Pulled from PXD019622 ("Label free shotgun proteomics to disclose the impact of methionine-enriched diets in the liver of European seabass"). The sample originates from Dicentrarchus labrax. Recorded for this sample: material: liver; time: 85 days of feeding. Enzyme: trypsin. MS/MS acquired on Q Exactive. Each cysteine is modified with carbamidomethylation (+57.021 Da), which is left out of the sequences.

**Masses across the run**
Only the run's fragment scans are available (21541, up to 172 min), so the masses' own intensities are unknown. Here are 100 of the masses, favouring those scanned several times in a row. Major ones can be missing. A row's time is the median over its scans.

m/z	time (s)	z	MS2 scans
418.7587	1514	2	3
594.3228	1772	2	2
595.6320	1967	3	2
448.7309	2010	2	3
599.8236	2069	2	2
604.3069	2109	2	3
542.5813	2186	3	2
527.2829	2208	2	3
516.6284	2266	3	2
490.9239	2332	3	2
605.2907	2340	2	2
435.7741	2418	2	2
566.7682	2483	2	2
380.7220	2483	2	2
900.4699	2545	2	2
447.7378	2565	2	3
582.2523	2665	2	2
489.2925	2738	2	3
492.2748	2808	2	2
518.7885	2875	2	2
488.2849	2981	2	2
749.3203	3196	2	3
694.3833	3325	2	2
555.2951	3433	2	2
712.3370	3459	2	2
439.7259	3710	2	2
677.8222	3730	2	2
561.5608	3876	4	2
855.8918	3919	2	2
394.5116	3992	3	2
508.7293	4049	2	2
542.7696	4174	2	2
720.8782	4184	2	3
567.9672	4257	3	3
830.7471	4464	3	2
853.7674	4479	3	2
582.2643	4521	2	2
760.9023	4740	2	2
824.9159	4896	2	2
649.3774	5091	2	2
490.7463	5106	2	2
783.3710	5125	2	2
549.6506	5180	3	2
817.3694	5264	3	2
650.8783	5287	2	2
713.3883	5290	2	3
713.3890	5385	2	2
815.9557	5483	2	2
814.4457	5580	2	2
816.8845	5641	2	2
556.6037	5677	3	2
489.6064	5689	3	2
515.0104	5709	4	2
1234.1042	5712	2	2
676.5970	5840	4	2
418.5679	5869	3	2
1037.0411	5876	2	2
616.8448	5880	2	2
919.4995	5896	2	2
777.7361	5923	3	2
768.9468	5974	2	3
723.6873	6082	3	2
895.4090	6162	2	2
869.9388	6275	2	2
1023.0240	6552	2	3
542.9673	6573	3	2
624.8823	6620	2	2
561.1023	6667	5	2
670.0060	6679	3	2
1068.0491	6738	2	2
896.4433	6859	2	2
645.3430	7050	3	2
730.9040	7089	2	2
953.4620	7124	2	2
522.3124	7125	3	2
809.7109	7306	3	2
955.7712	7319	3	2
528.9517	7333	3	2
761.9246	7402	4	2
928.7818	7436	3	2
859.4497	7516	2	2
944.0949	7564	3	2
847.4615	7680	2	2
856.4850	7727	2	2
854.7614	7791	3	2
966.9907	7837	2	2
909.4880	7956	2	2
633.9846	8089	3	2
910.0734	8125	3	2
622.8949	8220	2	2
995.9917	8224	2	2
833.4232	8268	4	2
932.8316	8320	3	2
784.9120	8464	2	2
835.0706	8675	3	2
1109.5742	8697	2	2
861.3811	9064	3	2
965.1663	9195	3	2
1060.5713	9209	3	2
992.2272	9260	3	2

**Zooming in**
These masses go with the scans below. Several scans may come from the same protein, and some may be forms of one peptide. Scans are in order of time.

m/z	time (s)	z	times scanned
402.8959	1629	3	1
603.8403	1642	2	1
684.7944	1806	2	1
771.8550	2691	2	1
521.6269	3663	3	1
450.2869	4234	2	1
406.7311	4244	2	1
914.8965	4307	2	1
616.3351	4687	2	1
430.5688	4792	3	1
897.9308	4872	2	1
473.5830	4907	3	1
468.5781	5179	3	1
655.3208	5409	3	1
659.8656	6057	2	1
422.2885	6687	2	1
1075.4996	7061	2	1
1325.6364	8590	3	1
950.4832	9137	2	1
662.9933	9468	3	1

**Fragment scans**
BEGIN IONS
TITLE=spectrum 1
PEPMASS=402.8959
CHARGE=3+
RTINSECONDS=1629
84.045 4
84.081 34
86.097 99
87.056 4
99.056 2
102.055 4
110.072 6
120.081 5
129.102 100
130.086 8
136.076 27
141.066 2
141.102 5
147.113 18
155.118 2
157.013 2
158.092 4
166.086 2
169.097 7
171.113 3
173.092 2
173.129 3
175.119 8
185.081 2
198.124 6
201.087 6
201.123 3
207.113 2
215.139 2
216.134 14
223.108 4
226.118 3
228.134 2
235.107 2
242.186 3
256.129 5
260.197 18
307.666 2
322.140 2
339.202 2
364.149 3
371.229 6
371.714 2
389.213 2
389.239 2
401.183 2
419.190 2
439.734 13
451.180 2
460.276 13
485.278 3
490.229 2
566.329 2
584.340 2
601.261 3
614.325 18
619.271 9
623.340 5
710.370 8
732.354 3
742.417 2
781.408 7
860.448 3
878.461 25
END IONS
Ions assigned: 147.113 -> y1, 260.197 -> y2, 389.239 -> y3, 460.276 -> y4, 623.340 -> y5, 710.370 -> y6, 781.408 -> y7, 878.461 -> y8, 439.734 -> y8^2, 201.123 -> b2, 584.340 -> b6, 129.102 -> y1-H2O, 130.086 -> y1-NH3, 242.186 -> y2-H2O, 371.229 -> y3-H2O, 860.448 -> y8-H2O, 566.329 -> b6-H2O, 173.129 -> a2, 141.102 -> internal PA-CO, 169.097 -> internal PA, 173.092 -> internal AE-CO, 198.124 -> internal SK-H2O, 201.087 -> internal AE, 207.113 -> internal YA-CO, 216.134 -> internal SK, 235.107 -> internal YA, 256.129 -> internal PAS, 322.140 -> internal ASY, 364.149 -> internal YAE, 419.190 -> internal PASY, 451.180 -> internal SYAE, 490.229 -> internal PASYA, 619.271 -> internal PASYAE, 84.045 -> Imm-E-H2O, 84.081 -> Imm-K-NH3, 86.097 -> Imm-L/I, 102.055 -> Imm-E, 136.076 -> Imm-Y
Suggested sequence: LSKPASYAEIK
Certainty: very high, 99%
Source protein: Glyceraldehyde-3-phosphate dehydrogenase (gapdhs, A0A8C4DI57)

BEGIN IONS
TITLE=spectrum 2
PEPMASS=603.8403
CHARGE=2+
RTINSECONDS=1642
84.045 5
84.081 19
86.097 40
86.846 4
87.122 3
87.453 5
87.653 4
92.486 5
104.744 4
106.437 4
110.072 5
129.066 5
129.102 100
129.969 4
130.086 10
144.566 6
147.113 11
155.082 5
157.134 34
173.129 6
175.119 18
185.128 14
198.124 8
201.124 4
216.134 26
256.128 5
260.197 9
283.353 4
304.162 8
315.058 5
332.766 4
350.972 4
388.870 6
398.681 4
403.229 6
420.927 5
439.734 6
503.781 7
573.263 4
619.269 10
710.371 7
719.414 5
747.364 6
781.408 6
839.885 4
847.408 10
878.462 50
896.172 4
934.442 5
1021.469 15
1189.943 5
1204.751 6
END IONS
Same neutral mass as scan 1, at another charge and at about the same time. Recurring here: scan 1's b2, y1, y2, y6, y7, y8 and y8^2.
Ions assigned: 147.113 -> y1, 260.197 -> y2, 710.371 -> y6, 781.408 -> y7, 878.462 -> y8, 439.734 -> y8^2, 503.781 -> y9^2, 201.124 -> b2, 129.102 -> y1-H2O, 130.086 -> y1-NH3, 173.129 -> a2, 256.128 -> internal PAS, 619.269 -> internal PASYAE, 84.045 -> Imm-E-H2O, 84.081 -> Imm-K-NH3, 86.097 -> Imm-L/I
Suggested sequence: LSKPASYAEIK
Certainty: very high, 99%
Source protein: Glyceraldehyde-3-phosphate dehydrogenase (gapdhs, A0A8C4DI57)

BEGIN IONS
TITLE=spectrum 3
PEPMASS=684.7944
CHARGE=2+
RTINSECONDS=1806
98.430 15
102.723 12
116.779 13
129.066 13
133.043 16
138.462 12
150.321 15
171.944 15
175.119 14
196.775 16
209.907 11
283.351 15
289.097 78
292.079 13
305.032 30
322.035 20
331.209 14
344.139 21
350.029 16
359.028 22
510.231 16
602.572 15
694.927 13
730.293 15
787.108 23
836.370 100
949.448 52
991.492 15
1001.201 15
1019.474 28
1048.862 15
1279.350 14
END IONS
Ions assigned: 175.119 -> y1, 331.209 -> y3, 836.370 -> y8, 949.448 -> y9, 129.066 -> b2, 289.097 -> b3, 133.043 -> Imm-C(cam)
Suggested sequence: AGCMIGNSSCGVR
Certainty: very high, 99%
Source protein: Bifunctional UDP-N-acetylglucosamine 2-epimerase/N-acetylmannosamine kinase (gne, A0A8C4E0Z5)

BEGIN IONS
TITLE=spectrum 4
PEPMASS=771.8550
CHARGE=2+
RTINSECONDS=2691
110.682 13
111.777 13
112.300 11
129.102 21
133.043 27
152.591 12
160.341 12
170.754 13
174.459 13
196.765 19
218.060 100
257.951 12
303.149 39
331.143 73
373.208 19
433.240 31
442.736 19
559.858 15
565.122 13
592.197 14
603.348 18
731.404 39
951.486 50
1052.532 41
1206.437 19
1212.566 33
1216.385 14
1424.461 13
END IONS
Ions assigned: 1212.566 -> y11, 218.060 -> b2, 331.143 -> b3, 303.149 -> a3, 133.043 -> Imm-C(cam)
Suggested sequence: GCIEAYASGM[+15.9949]ALQR
Certainty: low, 60%
Source protein: Bifunctional UDP-N-acetylglucosamine 2-epimerase/N-acetylmannosamine kinase (gne, A0A8C4E0Z5), if the peptide is right

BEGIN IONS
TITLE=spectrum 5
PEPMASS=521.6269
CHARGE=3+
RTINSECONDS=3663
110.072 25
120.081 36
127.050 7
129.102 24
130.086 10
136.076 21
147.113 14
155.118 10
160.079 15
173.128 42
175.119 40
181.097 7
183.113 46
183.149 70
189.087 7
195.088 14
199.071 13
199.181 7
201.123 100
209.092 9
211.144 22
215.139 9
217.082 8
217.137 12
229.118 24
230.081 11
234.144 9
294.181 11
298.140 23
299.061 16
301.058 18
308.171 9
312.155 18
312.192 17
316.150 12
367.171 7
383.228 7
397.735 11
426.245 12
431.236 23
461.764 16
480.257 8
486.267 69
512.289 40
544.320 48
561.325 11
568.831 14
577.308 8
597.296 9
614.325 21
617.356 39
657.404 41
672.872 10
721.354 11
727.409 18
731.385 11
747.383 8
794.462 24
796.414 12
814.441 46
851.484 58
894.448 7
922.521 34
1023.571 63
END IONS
Ions assigned: 175.119 -> y1, 431.236 -> y4, 544.320 -> y5, 657.404 -> y6, 794.462 -> y7, 397.735 -> y7^2, 851.484 -> y8, 426.245 -> y8^2, 922.521 -> y9, 461.764 -> y9^2, 1023.571 -> y10, 512.289 -> y10^2, 568.831 -> y11^2, 617.356 -> y12^2, 201.123 -> b2, 672.872 -> y13-H2O^2, 183.113 -> b2-H2O, 312.155 -> b3-H2O, 173.128 -> a2, 183.149 -> internal PI-CO, 189.087 -> internal SE-CO, 195.088 -> internal GH, 199.071 -> internal SE-H2O, 211.144 -> internal PI, 215.139 -> internal IT, 217.082 -> internal SE, 294.181 -> internal PIT-H2O, 308.171 -> internal GHL, 312.192 -> internal PIT, 367.171 -> internal TAGH, 383.228 -> internal PITA, 577.308 -> internal PITAGH, 110.072 -> Imm-H
Suggested sequence: LSEPITAGHLINAAR
Certainty: very high, 99%
Source protein: Bifunctional UDP-N-acetylglucosamine 2-epimerase/N-acetylmannosamine kinase (gne, A0A8C4E0Z5)

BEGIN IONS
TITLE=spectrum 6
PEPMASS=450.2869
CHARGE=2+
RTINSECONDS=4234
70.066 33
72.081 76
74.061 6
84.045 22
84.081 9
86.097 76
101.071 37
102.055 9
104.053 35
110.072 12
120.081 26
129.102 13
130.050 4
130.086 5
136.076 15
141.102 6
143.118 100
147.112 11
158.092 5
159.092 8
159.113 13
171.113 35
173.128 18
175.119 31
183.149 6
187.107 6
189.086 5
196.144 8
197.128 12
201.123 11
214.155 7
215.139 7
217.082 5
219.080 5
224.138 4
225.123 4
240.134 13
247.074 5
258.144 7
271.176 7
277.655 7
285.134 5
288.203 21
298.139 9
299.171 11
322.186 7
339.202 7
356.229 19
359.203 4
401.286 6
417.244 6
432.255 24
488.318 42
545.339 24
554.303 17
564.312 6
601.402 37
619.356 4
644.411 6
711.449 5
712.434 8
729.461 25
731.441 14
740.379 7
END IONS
Ions assigned: 175.119 -> y1, 288.203 -> y2, 401.286 -> y3, 488.318 -> y4, 601.402 -> y5, 729.461 -> y6, 171.113 -> b2, 299.171 -> b3, 158.092 -> y1-NH3, 711.449 -> y6-H2O, 712.434 -> y6-NH3, 356.229 -> y6-H2O^2, 143.118 -> a2, 271.176 -> a3, 173.128 -> internal LS-CO, 201.123 -> internal LS, 72.081 -> Imm-V, 84.045 -> Imm-Q-NH3, 86.097 -> Imm-L/I, 101.071 -> Imm-Q
Suggested sequence: AVQLSILR
Certainty: very high, 99%
Source protein: Cullin-9 (LOC127361208, A0A8P4KH06)
Probably mixed in: GLSVIGSLR (2+), giving 258.144 -> b3, 432.255 -> y4, 545.339 -> y5, 644.411 -> y6, 731.441 -> y7

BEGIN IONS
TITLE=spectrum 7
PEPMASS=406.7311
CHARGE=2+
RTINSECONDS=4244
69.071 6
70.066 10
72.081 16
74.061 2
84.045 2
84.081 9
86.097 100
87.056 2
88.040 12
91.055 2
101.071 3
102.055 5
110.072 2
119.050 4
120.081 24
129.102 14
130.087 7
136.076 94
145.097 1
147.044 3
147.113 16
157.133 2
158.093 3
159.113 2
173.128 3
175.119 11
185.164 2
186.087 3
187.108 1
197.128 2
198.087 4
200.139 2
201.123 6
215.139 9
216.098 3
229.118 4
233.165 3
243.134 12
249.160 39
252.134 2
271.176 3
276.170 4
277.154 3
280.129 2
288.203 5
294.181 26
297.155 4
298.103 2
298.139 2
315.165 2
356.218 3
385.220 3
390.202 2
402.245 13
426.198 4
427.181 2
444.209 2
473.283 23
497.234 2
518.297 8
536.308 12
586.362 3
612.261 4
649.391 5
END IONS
Ions assigned: no ion series assigned
Suggested sequence: not identified

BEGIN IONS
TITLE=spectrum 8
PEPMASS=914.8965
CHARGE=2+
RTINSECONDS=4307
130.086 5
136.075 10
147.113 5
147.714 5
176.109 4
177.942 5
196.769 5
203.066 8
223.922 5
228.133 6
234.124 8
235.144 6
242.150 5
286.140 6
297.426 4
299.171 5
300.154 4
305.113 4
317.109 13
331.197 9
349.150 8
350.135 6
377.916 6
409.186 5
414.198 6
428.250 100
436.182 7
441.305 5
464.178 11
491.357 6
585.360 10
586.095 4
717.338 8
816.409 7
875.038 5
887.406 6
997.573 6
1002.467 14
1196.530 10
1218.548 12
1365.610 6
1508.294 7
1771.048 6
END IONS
Ions assigned: 147.113 -> y1, 331.197 -> y3, 428.250 -> y4, 717.338 -> y7, 816.409 -> y8, 1002.467 -> y10, 1218.548 -> y12, 1365.610 -> y13, 203.066 -> b2, 317.109 -> b3, 464.178 -> b4, 130.086 -> y1-NH3, 436.182 -> a4, 286.140 -> internal GEV, 409.186 -> internal NFF
Suggested sequence: SDNFFSEGEVSSDPPSK
Certainty: very high, 99%
Source protein: Ankyrin-3 (ANK3, E6ZHZ4)

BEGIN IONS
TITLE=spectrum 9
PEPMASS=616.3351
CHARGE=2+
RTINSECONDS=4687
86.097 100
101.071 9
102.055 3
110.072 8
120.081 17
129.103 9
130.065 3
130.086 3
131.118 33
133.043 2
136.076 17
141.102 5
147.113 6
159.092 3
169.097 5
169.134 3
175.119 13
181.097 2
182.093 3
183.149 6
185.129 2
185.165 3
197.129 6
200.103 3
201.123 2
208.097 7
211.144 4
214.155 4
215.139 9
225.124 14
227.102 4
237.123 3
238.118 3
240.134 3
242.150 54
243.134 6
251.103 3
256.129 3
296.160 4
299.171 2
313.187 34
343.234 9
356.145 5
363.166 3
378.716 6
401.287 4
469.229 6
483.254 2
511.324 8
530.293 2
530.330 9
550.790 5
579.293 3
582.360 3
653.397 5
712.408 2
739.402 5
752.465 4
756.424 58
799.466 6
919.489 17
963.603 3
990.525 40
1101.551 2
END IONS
Ions assigned: 175.119 -> y1, 401.287 -> y3, 530.330 -> y4, 756.424 -> y6, 378.716 -> y6^2, 919.489 -> y7, 990.525 -> y8, 242.150 -> b2, 313.187 -> b3, 739.402 -> y6-NH3, 1101.551 -> y9-NH3, 550.790 -> y9-H2O^2, 225.124 -> b2-NH3, 296.160 -> b3-NH3, 214.155 -> a2, 200.103 -> internal QA, 215.139 -> internal EL-CO, 227.102 -> internal PE, 243.134 -> internal EL, 356.145 -> internal PEE, 363.166 -> internal QAY, 469.229 -> internal PEEL, 86.097 -> Imm-L/I, 101.071 -> Imm-Q, 102.055 -> Imm-E, 136.076 -> Imm-Y
Suggested sequence: LQAYPEELIR
Certainty: very high, 99%
Source protein: Cullin-9 (LOC127361208, A0A8P4KH06)

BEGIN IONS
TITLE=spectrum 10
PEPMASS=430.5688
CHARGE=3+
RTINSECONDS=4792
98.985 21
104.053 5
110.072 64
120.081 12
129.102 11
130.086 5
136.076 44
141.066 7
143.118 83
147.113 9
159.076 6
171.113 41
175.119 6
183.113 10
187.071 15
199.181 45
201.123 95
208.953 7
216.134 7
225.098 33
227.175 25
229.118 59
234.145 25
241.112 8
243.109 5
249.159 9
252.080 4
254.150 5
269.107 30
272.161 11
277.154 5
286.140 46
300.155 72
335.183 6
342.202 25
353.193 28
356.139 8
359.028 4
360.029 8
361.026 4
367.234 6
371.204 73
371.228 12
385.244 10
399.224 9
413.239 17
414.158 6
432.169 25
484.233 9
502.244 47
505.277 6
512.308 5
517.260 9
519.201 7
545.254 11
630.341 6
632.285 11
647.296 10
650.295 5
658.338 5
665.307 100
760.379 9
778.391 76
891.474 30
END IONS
Ions assigned: 147.113 -> y1, 234.145 -> y2, 371.204 -> y3, 502.244 -> y4, 665.307 -> y5, 778.391 -> y6, 891.474 -> y7, 171.113 -> b2, 286.140 -> b3, 399.224 -> b4, 512.308 -> b5, 129.102 -> y1-H2O, 130.086 -> y1-NH3, 216.134 -> y2-H2O, 353.193 -> y3-H2O, 484.233 -> y4-H2O, 647.296 -> y5-H2O, 760.379 -> y6-H2O, 143.118 -> a2, 371.228 -> a4, 159.076 -> internal AD-CO, 187.071 -> internal AD, 199.181 -> internal LL-CO, 201.123 -> internal DL-CO, 225.098 -> internal HS, 227.175 -> internal LL, 229.118 -> internal DL, 241.112 -> internal MH-CO, 249.159 -> internal LY-CO, 269.107 -> internal MH, 277.154 -> internal LY, 300.155 -> internal ADL, 342.202 -> internal DLL, 356.139 -> internal MHS, 413.239 -> internal ADLL, 432.169 -> internal YMH, 519.201 -> internal YMHS, 545.254 -> internal LYMH, 104.053 -> Imm-M, 110.072 -> Imm-H, 136.076 -> Imm-Y
Suggested sequence: VADLLLYMHSK
Certainty: very high, 99%
Source protein: Glyceraldehyde-3-phosphate dehydrogenase (gapdhs, A0A8C4DI57)

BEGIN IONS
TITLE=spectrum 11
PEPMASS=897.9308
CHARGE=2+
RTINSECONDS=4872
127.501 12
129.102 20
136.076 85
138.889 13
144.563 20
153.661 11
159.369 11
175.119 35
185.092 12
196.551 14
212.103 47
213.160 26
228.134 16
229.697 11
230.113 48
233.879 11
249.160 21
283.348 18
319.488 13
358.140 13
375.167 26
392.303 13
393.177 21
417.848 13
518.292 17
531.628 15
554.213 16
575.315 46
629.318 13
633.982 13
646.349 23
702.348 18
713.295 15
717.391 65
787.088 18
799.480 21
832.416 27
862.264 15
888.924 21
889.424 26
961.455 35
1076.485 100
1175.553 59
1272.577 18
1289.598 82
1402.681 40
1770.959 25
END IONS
Ions assigned: 175.119 -> y1, 518.292 -> y4, 575.315 -> y5, 646.349 -> y6, 717.391 -> y7, 832.416 -> y8, 961.455 -> y9, 1076.485 -> y10, 1175.553 -> y11, 1289.598 -> y12, 1402.681 -> y13, 230.113 -> b2, 393.177 -> b3, 1272.577 -> y12-NH3, 212.103 -> b2-H2O, 375.167 -> b3-H2O, 702.348 -> b6-NH3, 888.924 -> prec-H2O^2, 228.134 -> internal LN, 136.076 -> Imm-Y, 889.424 -> prec-H2O^2+i
Suggested sequence: QTYLNVDEDAAGTLER
Certainty: very high, 99%
Source protein: Cullin-9 (LOC127361208, A0A8P4KH06)

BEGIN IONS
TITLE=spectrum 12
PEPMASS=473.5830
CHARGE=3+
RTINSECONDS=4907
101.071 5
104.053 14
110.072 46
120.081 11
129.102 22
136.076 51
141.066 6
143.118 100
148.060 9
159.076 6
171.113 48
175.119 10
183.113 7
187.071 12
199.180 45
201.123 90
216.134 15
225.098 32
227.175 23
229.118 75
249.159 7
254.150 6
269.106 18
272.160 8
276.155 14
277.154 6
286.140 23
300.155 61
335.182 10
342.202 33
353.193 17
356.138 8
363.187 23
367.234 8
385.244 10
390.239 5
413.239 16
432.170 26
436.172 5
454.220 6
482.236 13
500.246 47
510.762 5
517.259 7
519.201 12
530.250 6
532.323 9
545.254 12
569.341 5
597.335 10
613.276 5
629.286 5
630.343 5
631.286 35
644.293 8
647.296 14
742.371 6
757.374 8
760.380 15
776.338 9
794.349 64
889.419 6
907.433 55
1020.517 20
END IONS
Compared with scan 10, this peptide measures about 129.04 Da heavier. The peaks in common include scan 10's b2 and b3. Moved by the same mass: that scan's y1 to 276.155 (y2 here), y2 to 363.187 (y3 here), y3 to 500.246 (y4 here), y4 to 631.286 (y5 here), y5 to 794.349 (y6 here).
Ions assigned: 148.060 -> y1, 276.155 -> y2, 363.187 -> y3, 500.246 -> y4, 631.286 -> y5, 794.349 -> y6, 907.433 -> y7, 454.220 -> y7^2, 1020.517 -> y8, 510.762 -> y8^2, 171.113 -> b2, 286.140 -> b3, 482.236 -> y4-H2O, 613.276 -> y5-H2O, 776.338 -> y6-H2O, 889.419 -> y7-H2O, 143.118 -> a2, 159.076 -> internal AD-CO, 187.071 -> internal AD, 199.180 -> internal LL-CO, 201.123 -> internal DL-CO, 216.134 -> internal SK, 225.098 -> internal HS, 227.175 -> internal LL, 229.118 -> internal DL, 249.159 -> internal LY-CO, 269.106 -> internal MH, 277.154 -> internal LY, 300.155 -> internal ADL, 335.182 -> internal HSK-H2O, 342.202 -> internal DLL, 353.193 -> internal HSK, 356.138 -> internal MHS, 390.239 -> internal LLY, 413.239 -> internal ADLL, 432.170 -> internal YMH, 519.201 -> internal YMHS, 545.254 -> internal LYMH, 104.053 -> Imm-M, 110.072 -> Imm-H, 136.076 -> Imm-Y
Suggested sequence: VADLLLYMHSKE
Certainty: very high, 99%
Source protein: Glyceraldehyde-3-phosphate dehydrogenase (gapdhs, A0A8C4DI57)

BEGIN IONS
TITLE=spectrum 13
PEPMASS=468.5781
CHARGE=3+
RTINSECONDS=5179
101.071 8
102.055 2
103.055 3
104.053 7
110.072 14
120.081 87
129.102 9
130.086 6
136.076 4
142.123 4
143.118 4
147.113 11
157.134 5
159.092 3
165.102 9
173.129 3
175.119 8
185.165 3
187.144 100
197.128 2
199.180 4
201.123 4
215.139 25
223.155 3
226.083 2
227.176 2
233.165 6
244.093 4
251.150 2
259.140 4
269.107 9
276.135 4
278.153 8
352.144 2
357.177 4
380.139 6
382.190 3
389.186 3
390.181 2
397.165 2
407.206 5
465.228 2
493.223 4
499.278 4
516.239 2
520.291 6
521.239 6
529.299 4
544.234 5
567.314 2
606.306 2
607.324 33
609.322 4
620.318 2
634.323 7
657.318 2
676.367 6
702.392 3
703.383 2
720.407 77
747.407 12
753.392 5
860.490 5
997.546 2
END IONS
Ions assigned: 147.113 -> y1, 278.153 -> y2, 521.239 -> y4, 634.323 -> y5, 747.407 -> y6, 860.490 -> y7, 276.135 -> b2, 544.234 -> b4, 657.318 -> b5, 129.102 -> y1-H2O, 130.086 -> y1-NH3, 389.186 -> y3-H2O, 620.318 -> y10-NH3^2, 516.239 -> a4, 357.177 -> internal LNE, 382.190 -> internal MHI, 397.165 -> internal QMH, 101.071 -> Imm-Q, 102.055 -> Imm-E, 104.053 -> Imm-M, 110.072 -> Imm-H, 120.081 -> Imm-F
Suggested sequence: FQMHILLNEMK
Certainty: very high, 99%
Source protein: AMP deaminase (ampd2a, A0A8C4I0F2)

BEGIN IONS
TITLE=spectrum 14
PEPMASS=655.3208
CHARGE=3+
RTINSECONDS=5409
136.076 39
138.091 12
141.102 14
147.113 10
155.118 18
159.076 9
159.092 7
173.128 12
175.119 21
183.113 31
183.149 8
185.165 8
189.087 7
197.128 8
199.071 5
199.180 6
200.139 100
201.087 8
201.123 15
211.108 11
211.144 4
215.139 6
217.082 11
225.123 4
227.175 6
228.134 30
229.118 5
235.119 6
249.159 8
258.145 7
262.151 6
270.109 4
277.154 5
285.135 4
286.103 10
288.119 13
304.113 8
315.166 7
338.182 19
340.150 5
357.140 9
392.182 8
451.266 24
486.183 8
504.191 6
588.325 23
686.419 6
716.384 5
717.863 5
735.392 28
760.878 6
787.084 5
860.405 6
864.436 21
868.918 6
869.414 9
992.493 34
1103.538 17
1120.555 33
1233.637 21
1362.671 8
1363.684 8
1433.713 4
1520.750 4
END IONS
Ions assigned: 175.119 -> y1, 338.182 -> y2, 451.266 -> y3, 588.325 -> y4, 735.392 -> y5, 864.436 -> y6, 992.493 -> y7, 1120.555 -> y8, 1233.637 -> y9, 1362.671 -> y10, 1433.713 -> y11, 1520.750 -> y12, 760.878 -> y12^2, 868.918 -> y14^2, 228.134 -> b2, 315.166 -> b3, 860.405 -> y14-NH3^2, 211.108 -> b2-NH3, 200.139 -> a2, 159.076 -> internal SA, 173.128 -> internal LS-CO, 183.113 -> internal LS-H2O, 189.087 -> internal SE-CO, 199.071 -> internal SE-H2O, 201.087 -> internal AE, 201.123 -> internal LS, 217.082 -> internal SE, 249.159 -> internal LY-CO, 270.109 -> internal ESA-H2O, 277.154 -> internal LY, 285.135 -> internal FH, 286.103 -> internal SES-H2O, 288.119 -> internal ESA, 304.113 -> internal SES, 136.076 -> Imm-Y, 869.414 -> y14^2+i, 1363.684 -> y10+i
Suggested sequence: NLSESAELQQEFHLYR
Certainty: very high, 99%
Source protein: Cullin-9 (LOC127361208, A0A8P4KH06)

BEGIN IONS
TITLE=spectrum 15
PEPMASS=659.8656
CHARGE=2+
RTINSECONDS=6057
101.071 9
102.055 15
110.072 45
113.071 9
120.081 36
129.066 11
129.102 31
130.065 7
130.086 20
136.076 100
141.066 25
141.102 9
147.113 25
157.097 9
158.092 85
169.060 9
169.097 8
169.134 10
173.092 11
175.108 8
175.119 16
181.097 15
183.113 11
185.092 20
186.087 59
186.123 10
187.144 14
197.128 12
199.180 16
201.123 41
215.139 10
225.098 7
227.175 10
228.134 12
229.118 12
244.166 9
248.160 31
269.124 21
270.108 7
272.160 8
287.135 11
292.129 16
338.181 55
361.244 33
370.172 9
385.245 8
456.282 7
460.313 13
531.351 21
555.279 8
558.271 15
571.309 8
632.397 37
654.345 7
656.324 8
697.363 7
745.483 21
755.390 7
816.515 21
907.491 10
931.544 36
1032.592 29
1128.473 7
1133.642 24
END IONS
Ions assigned: 147.113 -> y1, 248.160 -> y2, 361.244 -> y3, 460.313 -> y4, 531.351 -> y5, 632.397 -> y6, 745.483 -> y7, 816.515 -> y8, 931.544 -> y9, 1032.592 -> y10, 1133.642 -> y11, 186.087 -> b2, 287.135 -> b3, 129.102 -> y1-H2O, 130.086 -> y1-NH3, 169.060 -> b2-NH3, 269.124 -> b3-H2O, 270.108 -> b3-NH3, 370.172 -> b4-H2O, 158.092 -> a2, 173.092 -> internal AT, 187.144 -> internal LT-CO, 197.128 -> internal LT-H2O, 215.139 -> internal LT, 272.160 -> internal TAV, 385.245 -> internal LTAV
Suggested sequence: NATTDALTAVLTK
Certainty: very high, 99%
Source protein: Ankyrin-3 (ANK3, E6ZHZ4)

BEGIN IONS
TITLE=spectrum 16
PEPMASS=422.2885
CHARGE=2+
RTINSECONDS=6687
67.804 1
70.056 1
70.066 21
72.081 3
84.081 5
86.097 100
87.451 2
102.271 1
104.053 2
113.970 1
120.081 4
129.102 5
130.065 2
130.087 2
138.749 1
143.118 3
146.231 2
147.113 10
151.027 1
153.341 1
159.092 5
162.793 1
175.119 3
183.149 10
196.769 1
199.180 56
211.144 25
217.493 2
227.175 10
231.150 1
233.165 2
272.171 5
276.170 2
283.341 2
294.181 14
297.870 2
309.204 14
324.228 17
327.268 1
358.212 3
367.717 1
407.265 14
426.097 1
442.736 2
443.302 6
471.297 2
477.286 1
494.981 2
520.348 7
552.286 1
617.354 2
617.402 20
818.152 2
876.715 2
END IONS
Ions assigned: 147.113 -> y1, 294.181 -> y2, 407.265 -> y3, 520.348 -> y4, 617.402 -> y5, 309.204 -> y5^2, 227.175 -> b2, 324.228 -> b3, 129.102 -> y1-H2O, 130.087 -> y1-NH3, 276.170 -> y2-H2O, 199.180 -> a2, 183.149 -> internal LP-CO, 211.144 -> internal LP, 471.297 -> internal PLLF, 70.066 -> Imm-P, 84.081 -> Imm-K-NH3, 86.097 -> Imm-L/I, 120.081 -> Imm-F
Suggested sequence: LLPLLFK
Certainty: very high, 99%
Source protein: Proteasome activator complex subunit 4 (psme4a, A0A8C4GY46)

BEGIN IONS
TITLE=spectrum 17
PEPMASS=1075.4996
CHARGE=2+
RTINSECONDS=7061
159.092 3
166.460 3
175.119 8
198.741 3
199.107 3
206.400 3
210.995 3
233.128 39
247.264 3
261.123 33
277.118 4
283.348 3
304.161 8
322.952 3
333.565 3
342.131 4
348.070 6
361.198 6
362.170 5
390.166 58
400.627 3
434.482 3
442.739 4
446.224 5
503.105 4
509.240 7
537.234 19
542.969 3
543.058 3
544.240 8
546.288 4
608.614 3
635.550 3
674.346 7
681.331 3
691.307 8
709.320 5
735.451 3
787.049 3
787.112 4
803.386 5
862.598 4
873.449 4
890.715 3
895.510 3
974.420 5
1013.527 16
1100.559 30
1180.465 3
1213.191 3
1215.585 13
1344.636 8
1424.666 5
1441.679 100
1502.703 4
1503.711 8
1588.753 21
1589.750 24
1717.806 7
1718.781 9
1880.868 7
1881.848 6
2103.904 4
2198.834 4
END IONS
Ions assigned: 175.119 -> y1, 304.161 -> y2, 546.288 -> y4, 674.346 -> y5, 803.386 -> y6, 1013.527 -> y8, 1100.559 -> y9, 1215.585 -> y10, 1344.636 -> y11, 1441.679 -> y12, 1588.753 -> y13, 1880.868 -> y15, 709.320 -> b6, 1717.806 -> b15, 1424.666 -> y12-NH3, 544.240 -> b5-H2O, 691.307 -> b6-H2O, 233.128 -> internal PY-CO, 261.123 -> internal PY, 277.118 -> internal EF, 342.131 -> internal PED, 390.166 -> internal PYE, 537.234 -> internal PYEF, 1589.750 -> y13+i
Suggested sequence: TAPYEFPEDSPIEQLEER
Certainty: very high, 99%
Source protein: AMP deaminase (ampd2a, A0A8C4I0F2)

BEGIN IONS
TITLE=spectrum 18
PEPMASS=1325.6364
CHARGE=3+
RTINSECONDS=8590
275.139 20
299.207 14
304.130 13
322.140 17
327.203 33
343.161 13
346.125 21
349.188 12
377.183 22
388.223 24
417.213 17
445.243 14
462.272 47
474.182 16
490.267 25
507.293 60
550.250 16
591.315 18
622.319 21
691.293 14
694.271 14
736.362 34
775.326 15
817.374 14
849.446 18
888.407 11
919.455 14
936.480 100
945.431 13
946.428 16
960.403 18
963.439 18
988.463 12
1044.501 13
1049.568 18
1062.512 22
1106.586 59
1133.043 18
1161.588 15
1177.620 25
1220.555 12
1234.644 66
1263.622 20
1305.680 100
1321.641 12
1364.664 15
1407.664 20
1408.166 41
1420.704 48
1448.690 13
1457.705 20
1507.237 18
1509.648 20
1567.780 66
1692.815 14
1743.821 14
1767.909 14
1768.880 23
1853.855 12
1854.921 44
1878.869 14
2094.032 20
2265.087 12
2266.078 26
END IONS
Ions assigned: 507.293 -> y4, 622.319 -> y5, 736.362 -> y6, 849.446 -> y7, 936.480 -> y8, 1049.568 -> y9, 1106.586 -> y10, 1177.620 -> y11, 1234.644 -> y12, 1305.680 -> y13, 1420.704 -> y14, 1567.780 -> y15, 1767.909 -> y17, 1854.921 -> y18, 2265.087 -> y22, 1133.043 -> y22^2, 1407.664 -> y27^2, 1692.815 -> y32^2, 327.203 -> b4, 490.267 -> b5, 591.315 -> b6, 963.439 -> b9, 1062.512 -> b10, 1161.588 -> b11, 919.455 -> y8-NH3, 1448.690 -> y28-NH3^2, 817.374 -> b8-H2O, 945.431 -> b9-H2O, 1044.501 -> b10-H2O, 299.207 -> a4, 462.272 -> a5, 304.130 -> internal GYT-H2O, 322.140 -> internal GYT, 343.161 -> internal DQV, 346.125 -> internal TED, 474.182 -> internal TEDQ, 1408.166 -> y27^2+i, 2266.078 -> y22+i
Suggested sequence: GVLGYTEDQVVSSDFIGDTHSSIFDAGAGISLNDNFVK
Certainty: very high, 99%
Source protein: Glyceraldehyde-3-phosphate dehydrogenase (gapdhs, A0A8C4DI57)

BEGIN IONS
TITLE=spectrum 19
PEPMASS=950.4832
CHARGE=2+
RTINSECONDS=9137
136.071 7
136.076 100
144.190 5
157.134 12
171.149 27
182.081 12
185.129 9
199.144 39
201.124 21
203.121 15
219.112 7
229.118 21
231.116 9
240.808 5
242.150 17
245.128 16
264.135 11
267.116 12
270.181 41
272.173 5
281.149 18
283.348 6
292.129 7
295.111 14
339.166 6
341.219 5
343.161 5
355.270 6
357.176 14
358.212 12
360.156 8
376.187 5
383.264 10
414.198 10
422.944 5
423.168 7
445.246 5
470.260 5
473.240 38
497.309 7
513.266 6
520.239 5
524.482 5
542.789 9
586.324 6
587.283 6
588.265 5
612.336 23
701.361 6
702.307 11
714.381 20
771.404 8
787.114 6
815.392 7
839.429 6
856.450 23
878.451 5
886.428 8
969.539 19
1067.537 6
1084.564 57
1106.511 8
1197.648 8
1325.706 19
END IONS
Ions assigned: 182.081 -> y1, 281.149 -> y2, 199.144 -> b2, 270.181 -> b3, 383.264 -> b4, 497.309 -> b5, 612.336 -> b6, 856.450 -> b8, 969.539 -> b9, 1084.564 -> b10, 1197.648 -> b11, 1325.706 -> b12, 839.429 -> b8-NH3, 1067.537 -> b10-NH3, 171.149 -> a2, 355.270 -> a4, 157.134 -> internal AI-CO, 185.129 -> internal AI, 201.124 -> internal ID-CO, 203.121 -> internal MV-CO, 229.118 -> internal ID, 231.116 -> internal MV, 242.150 -> internal LQ, 245.128 -> internal PF, 264.135 -> internal QY-CO, 267.116 -> internal YM-CO, 292.129 -> internal QY, 295.111 -> internal YM, 343.161 -> internal IND, 357.176 -> internal DLQ, 358.212 -> internal PFI, 360.156 -> internal DPF, 376.187 -> internal FID, 414.198 -> internal AIND, 423.168 -> internal QYM, 470.260 -> internal IDLQ, 473.240 -> internal DPFI, 520.239 -> internal DLQY, 586.324 -> internal PFIDL, 714.381 -> internal PFIDLQ, 136.076 -> Imm-Y
Suggested sequence: VVAINDPFIDLQYMVY
Certainty: very high, 99%
Source protein: Glyceraldehyde-3-phosphate dehydrogenase (gapdhs, A0A8C4DI57)

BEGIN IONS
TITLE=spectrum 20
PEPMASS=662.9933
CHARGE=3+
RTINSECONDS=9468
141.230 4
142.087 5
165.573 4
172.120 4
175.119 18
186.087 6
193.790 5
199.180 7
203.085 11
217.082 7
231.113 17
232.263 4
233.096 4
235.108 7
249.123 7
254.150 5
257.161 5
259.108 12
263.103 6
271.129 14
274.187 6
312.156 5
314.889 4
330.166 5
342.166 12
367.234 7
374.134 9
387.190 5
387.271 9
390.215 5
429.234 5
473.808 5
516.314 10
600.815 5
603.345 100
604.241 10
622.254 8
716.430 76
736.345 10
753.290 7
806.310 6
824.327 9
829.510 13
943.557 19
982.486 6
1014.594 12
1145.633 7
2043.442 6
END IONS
Ions assigned: 175.119 -> y1, 274.187 -> y2, 387.271 -> y3, 516.314 -> y4, 603.345 -> y5, 716.430 -> y6, 829.510 -> y7, 943.557 -> y8, 1014.594 -> y9, 1145.633 -> y10, 257.161 -> y2-NH3, 259.108 -> b2-H2O, 374.134 -> b3-H2O, 622.254 -> b5-H2O, 753.290 -> b6-H2O, 824.327 -> b7-H2O, 249.123 -> a2, 186.087 -> internal AN, 203.085 -> internal MA, 217.082 -> internal SE, 233.096 -> internal TM, 235.108 -> internal FD-CO, 263.103 -> internal FD, 312.156 -> internal ISE-H2O, 330.166 -> internal ISE, 429.234 -> internal SELV
Suggested sequence: EFDFTMAMANLISELVR
Certainty: very high, 99%
Source protein: Cullin-9 (LOC127361208, A0A8P4KH06)

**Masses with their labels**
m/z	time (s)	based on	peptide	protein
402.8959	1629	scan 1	LSKPASYAEIK	gapdhs
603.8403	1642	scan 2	LSKPASYAEIK	gapdhs
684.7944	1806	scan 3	AGCMIGNSSCGVR	gne
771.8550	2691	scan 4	GCIEAYASGM[+15.9949]ALQR (uncertain)	gne, if the peptide is right
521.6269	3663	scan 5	LSEPITAGHLINAAR	gne
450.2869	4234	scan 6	AVQLSILR	Cullin-9 (A0A8P4KH06)
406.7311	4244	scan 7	unknown	-
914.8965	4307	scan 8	SDNFFSEGEVSSDPPSK	ANK3
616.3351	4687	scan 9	LQAYPEELIR	Cullin-9 (A0A8P4KH06)
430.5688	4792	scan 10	VADLLLYMHSK	gapdhs
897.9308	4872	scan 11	QTYLNVDEDAAGTLER	Cullin-9 (A0A8P4KH06)
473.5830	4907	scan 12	VADLLLYMHSKE	gapdhs
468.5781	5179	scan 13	FQMHILLNEMK	ampd2a
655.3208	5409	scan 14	NLSESAELQQEFHLYR	Cullin-9 (A0A8P4KH06)
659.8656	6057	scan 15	NATTDALTAVLTK	ANK3
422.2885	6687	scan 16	LLPLLFK	psme4a
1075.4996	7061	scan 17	TAPYEFPEDSPIEQLEER	ampd2a
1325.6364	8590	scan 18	GVLGYTEDQVVSSDFIGDTHSSIFDAGAGISLNDNFVK	gapdhs
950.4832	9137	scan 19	VVAINDPFIDLQYMVY	gapdhs
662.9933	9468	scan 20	EFDFTMAMANLISELVR	Cullin-9 (A0A8P4KH06)

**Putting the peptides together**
- Scans 1, 2, 10, 12, 18 and 19: 5 peptides of Glyceraldehyde-3-phosphate dehydrogenase (gapdhs, A0A8C4DI57). These scans cover residues 29-44, 249-259, 272-309 and 324-335 of its 335 residues.
- Scans 3 and 5: 2 peptides of Bifunctional UDP-N-acetylglucosamine 2-epimerase/N-acetylmannosamine kinase (gne, A0A8C4E0Z5). These scans cover residues 327-339 and 651-665 of its 755 residues. Scan 4 may belong here too.
- Scans 6, 9, 11, 14 and 20: 5 peptides of Cullin-9 (LOC127361208, A0A8P4KH06). These scans cover residues 67-76, 391-407, 1123-1130, 1769-1784 and 1972-1987 of its 2653 residues.
- Scans 8 and 15: 2 peptides of Ankyrin-3 (ANK3, E6ZHZ4). These scans cover residues 4173-4185 and 4248-4264 of its 4688 residues.
- Scans 13 and 17: 2 peptides of AMP deaminase (ampd2a, A0A8C4I0F2). These scans cover residues 208-225 and 453-463 of its 948 residues.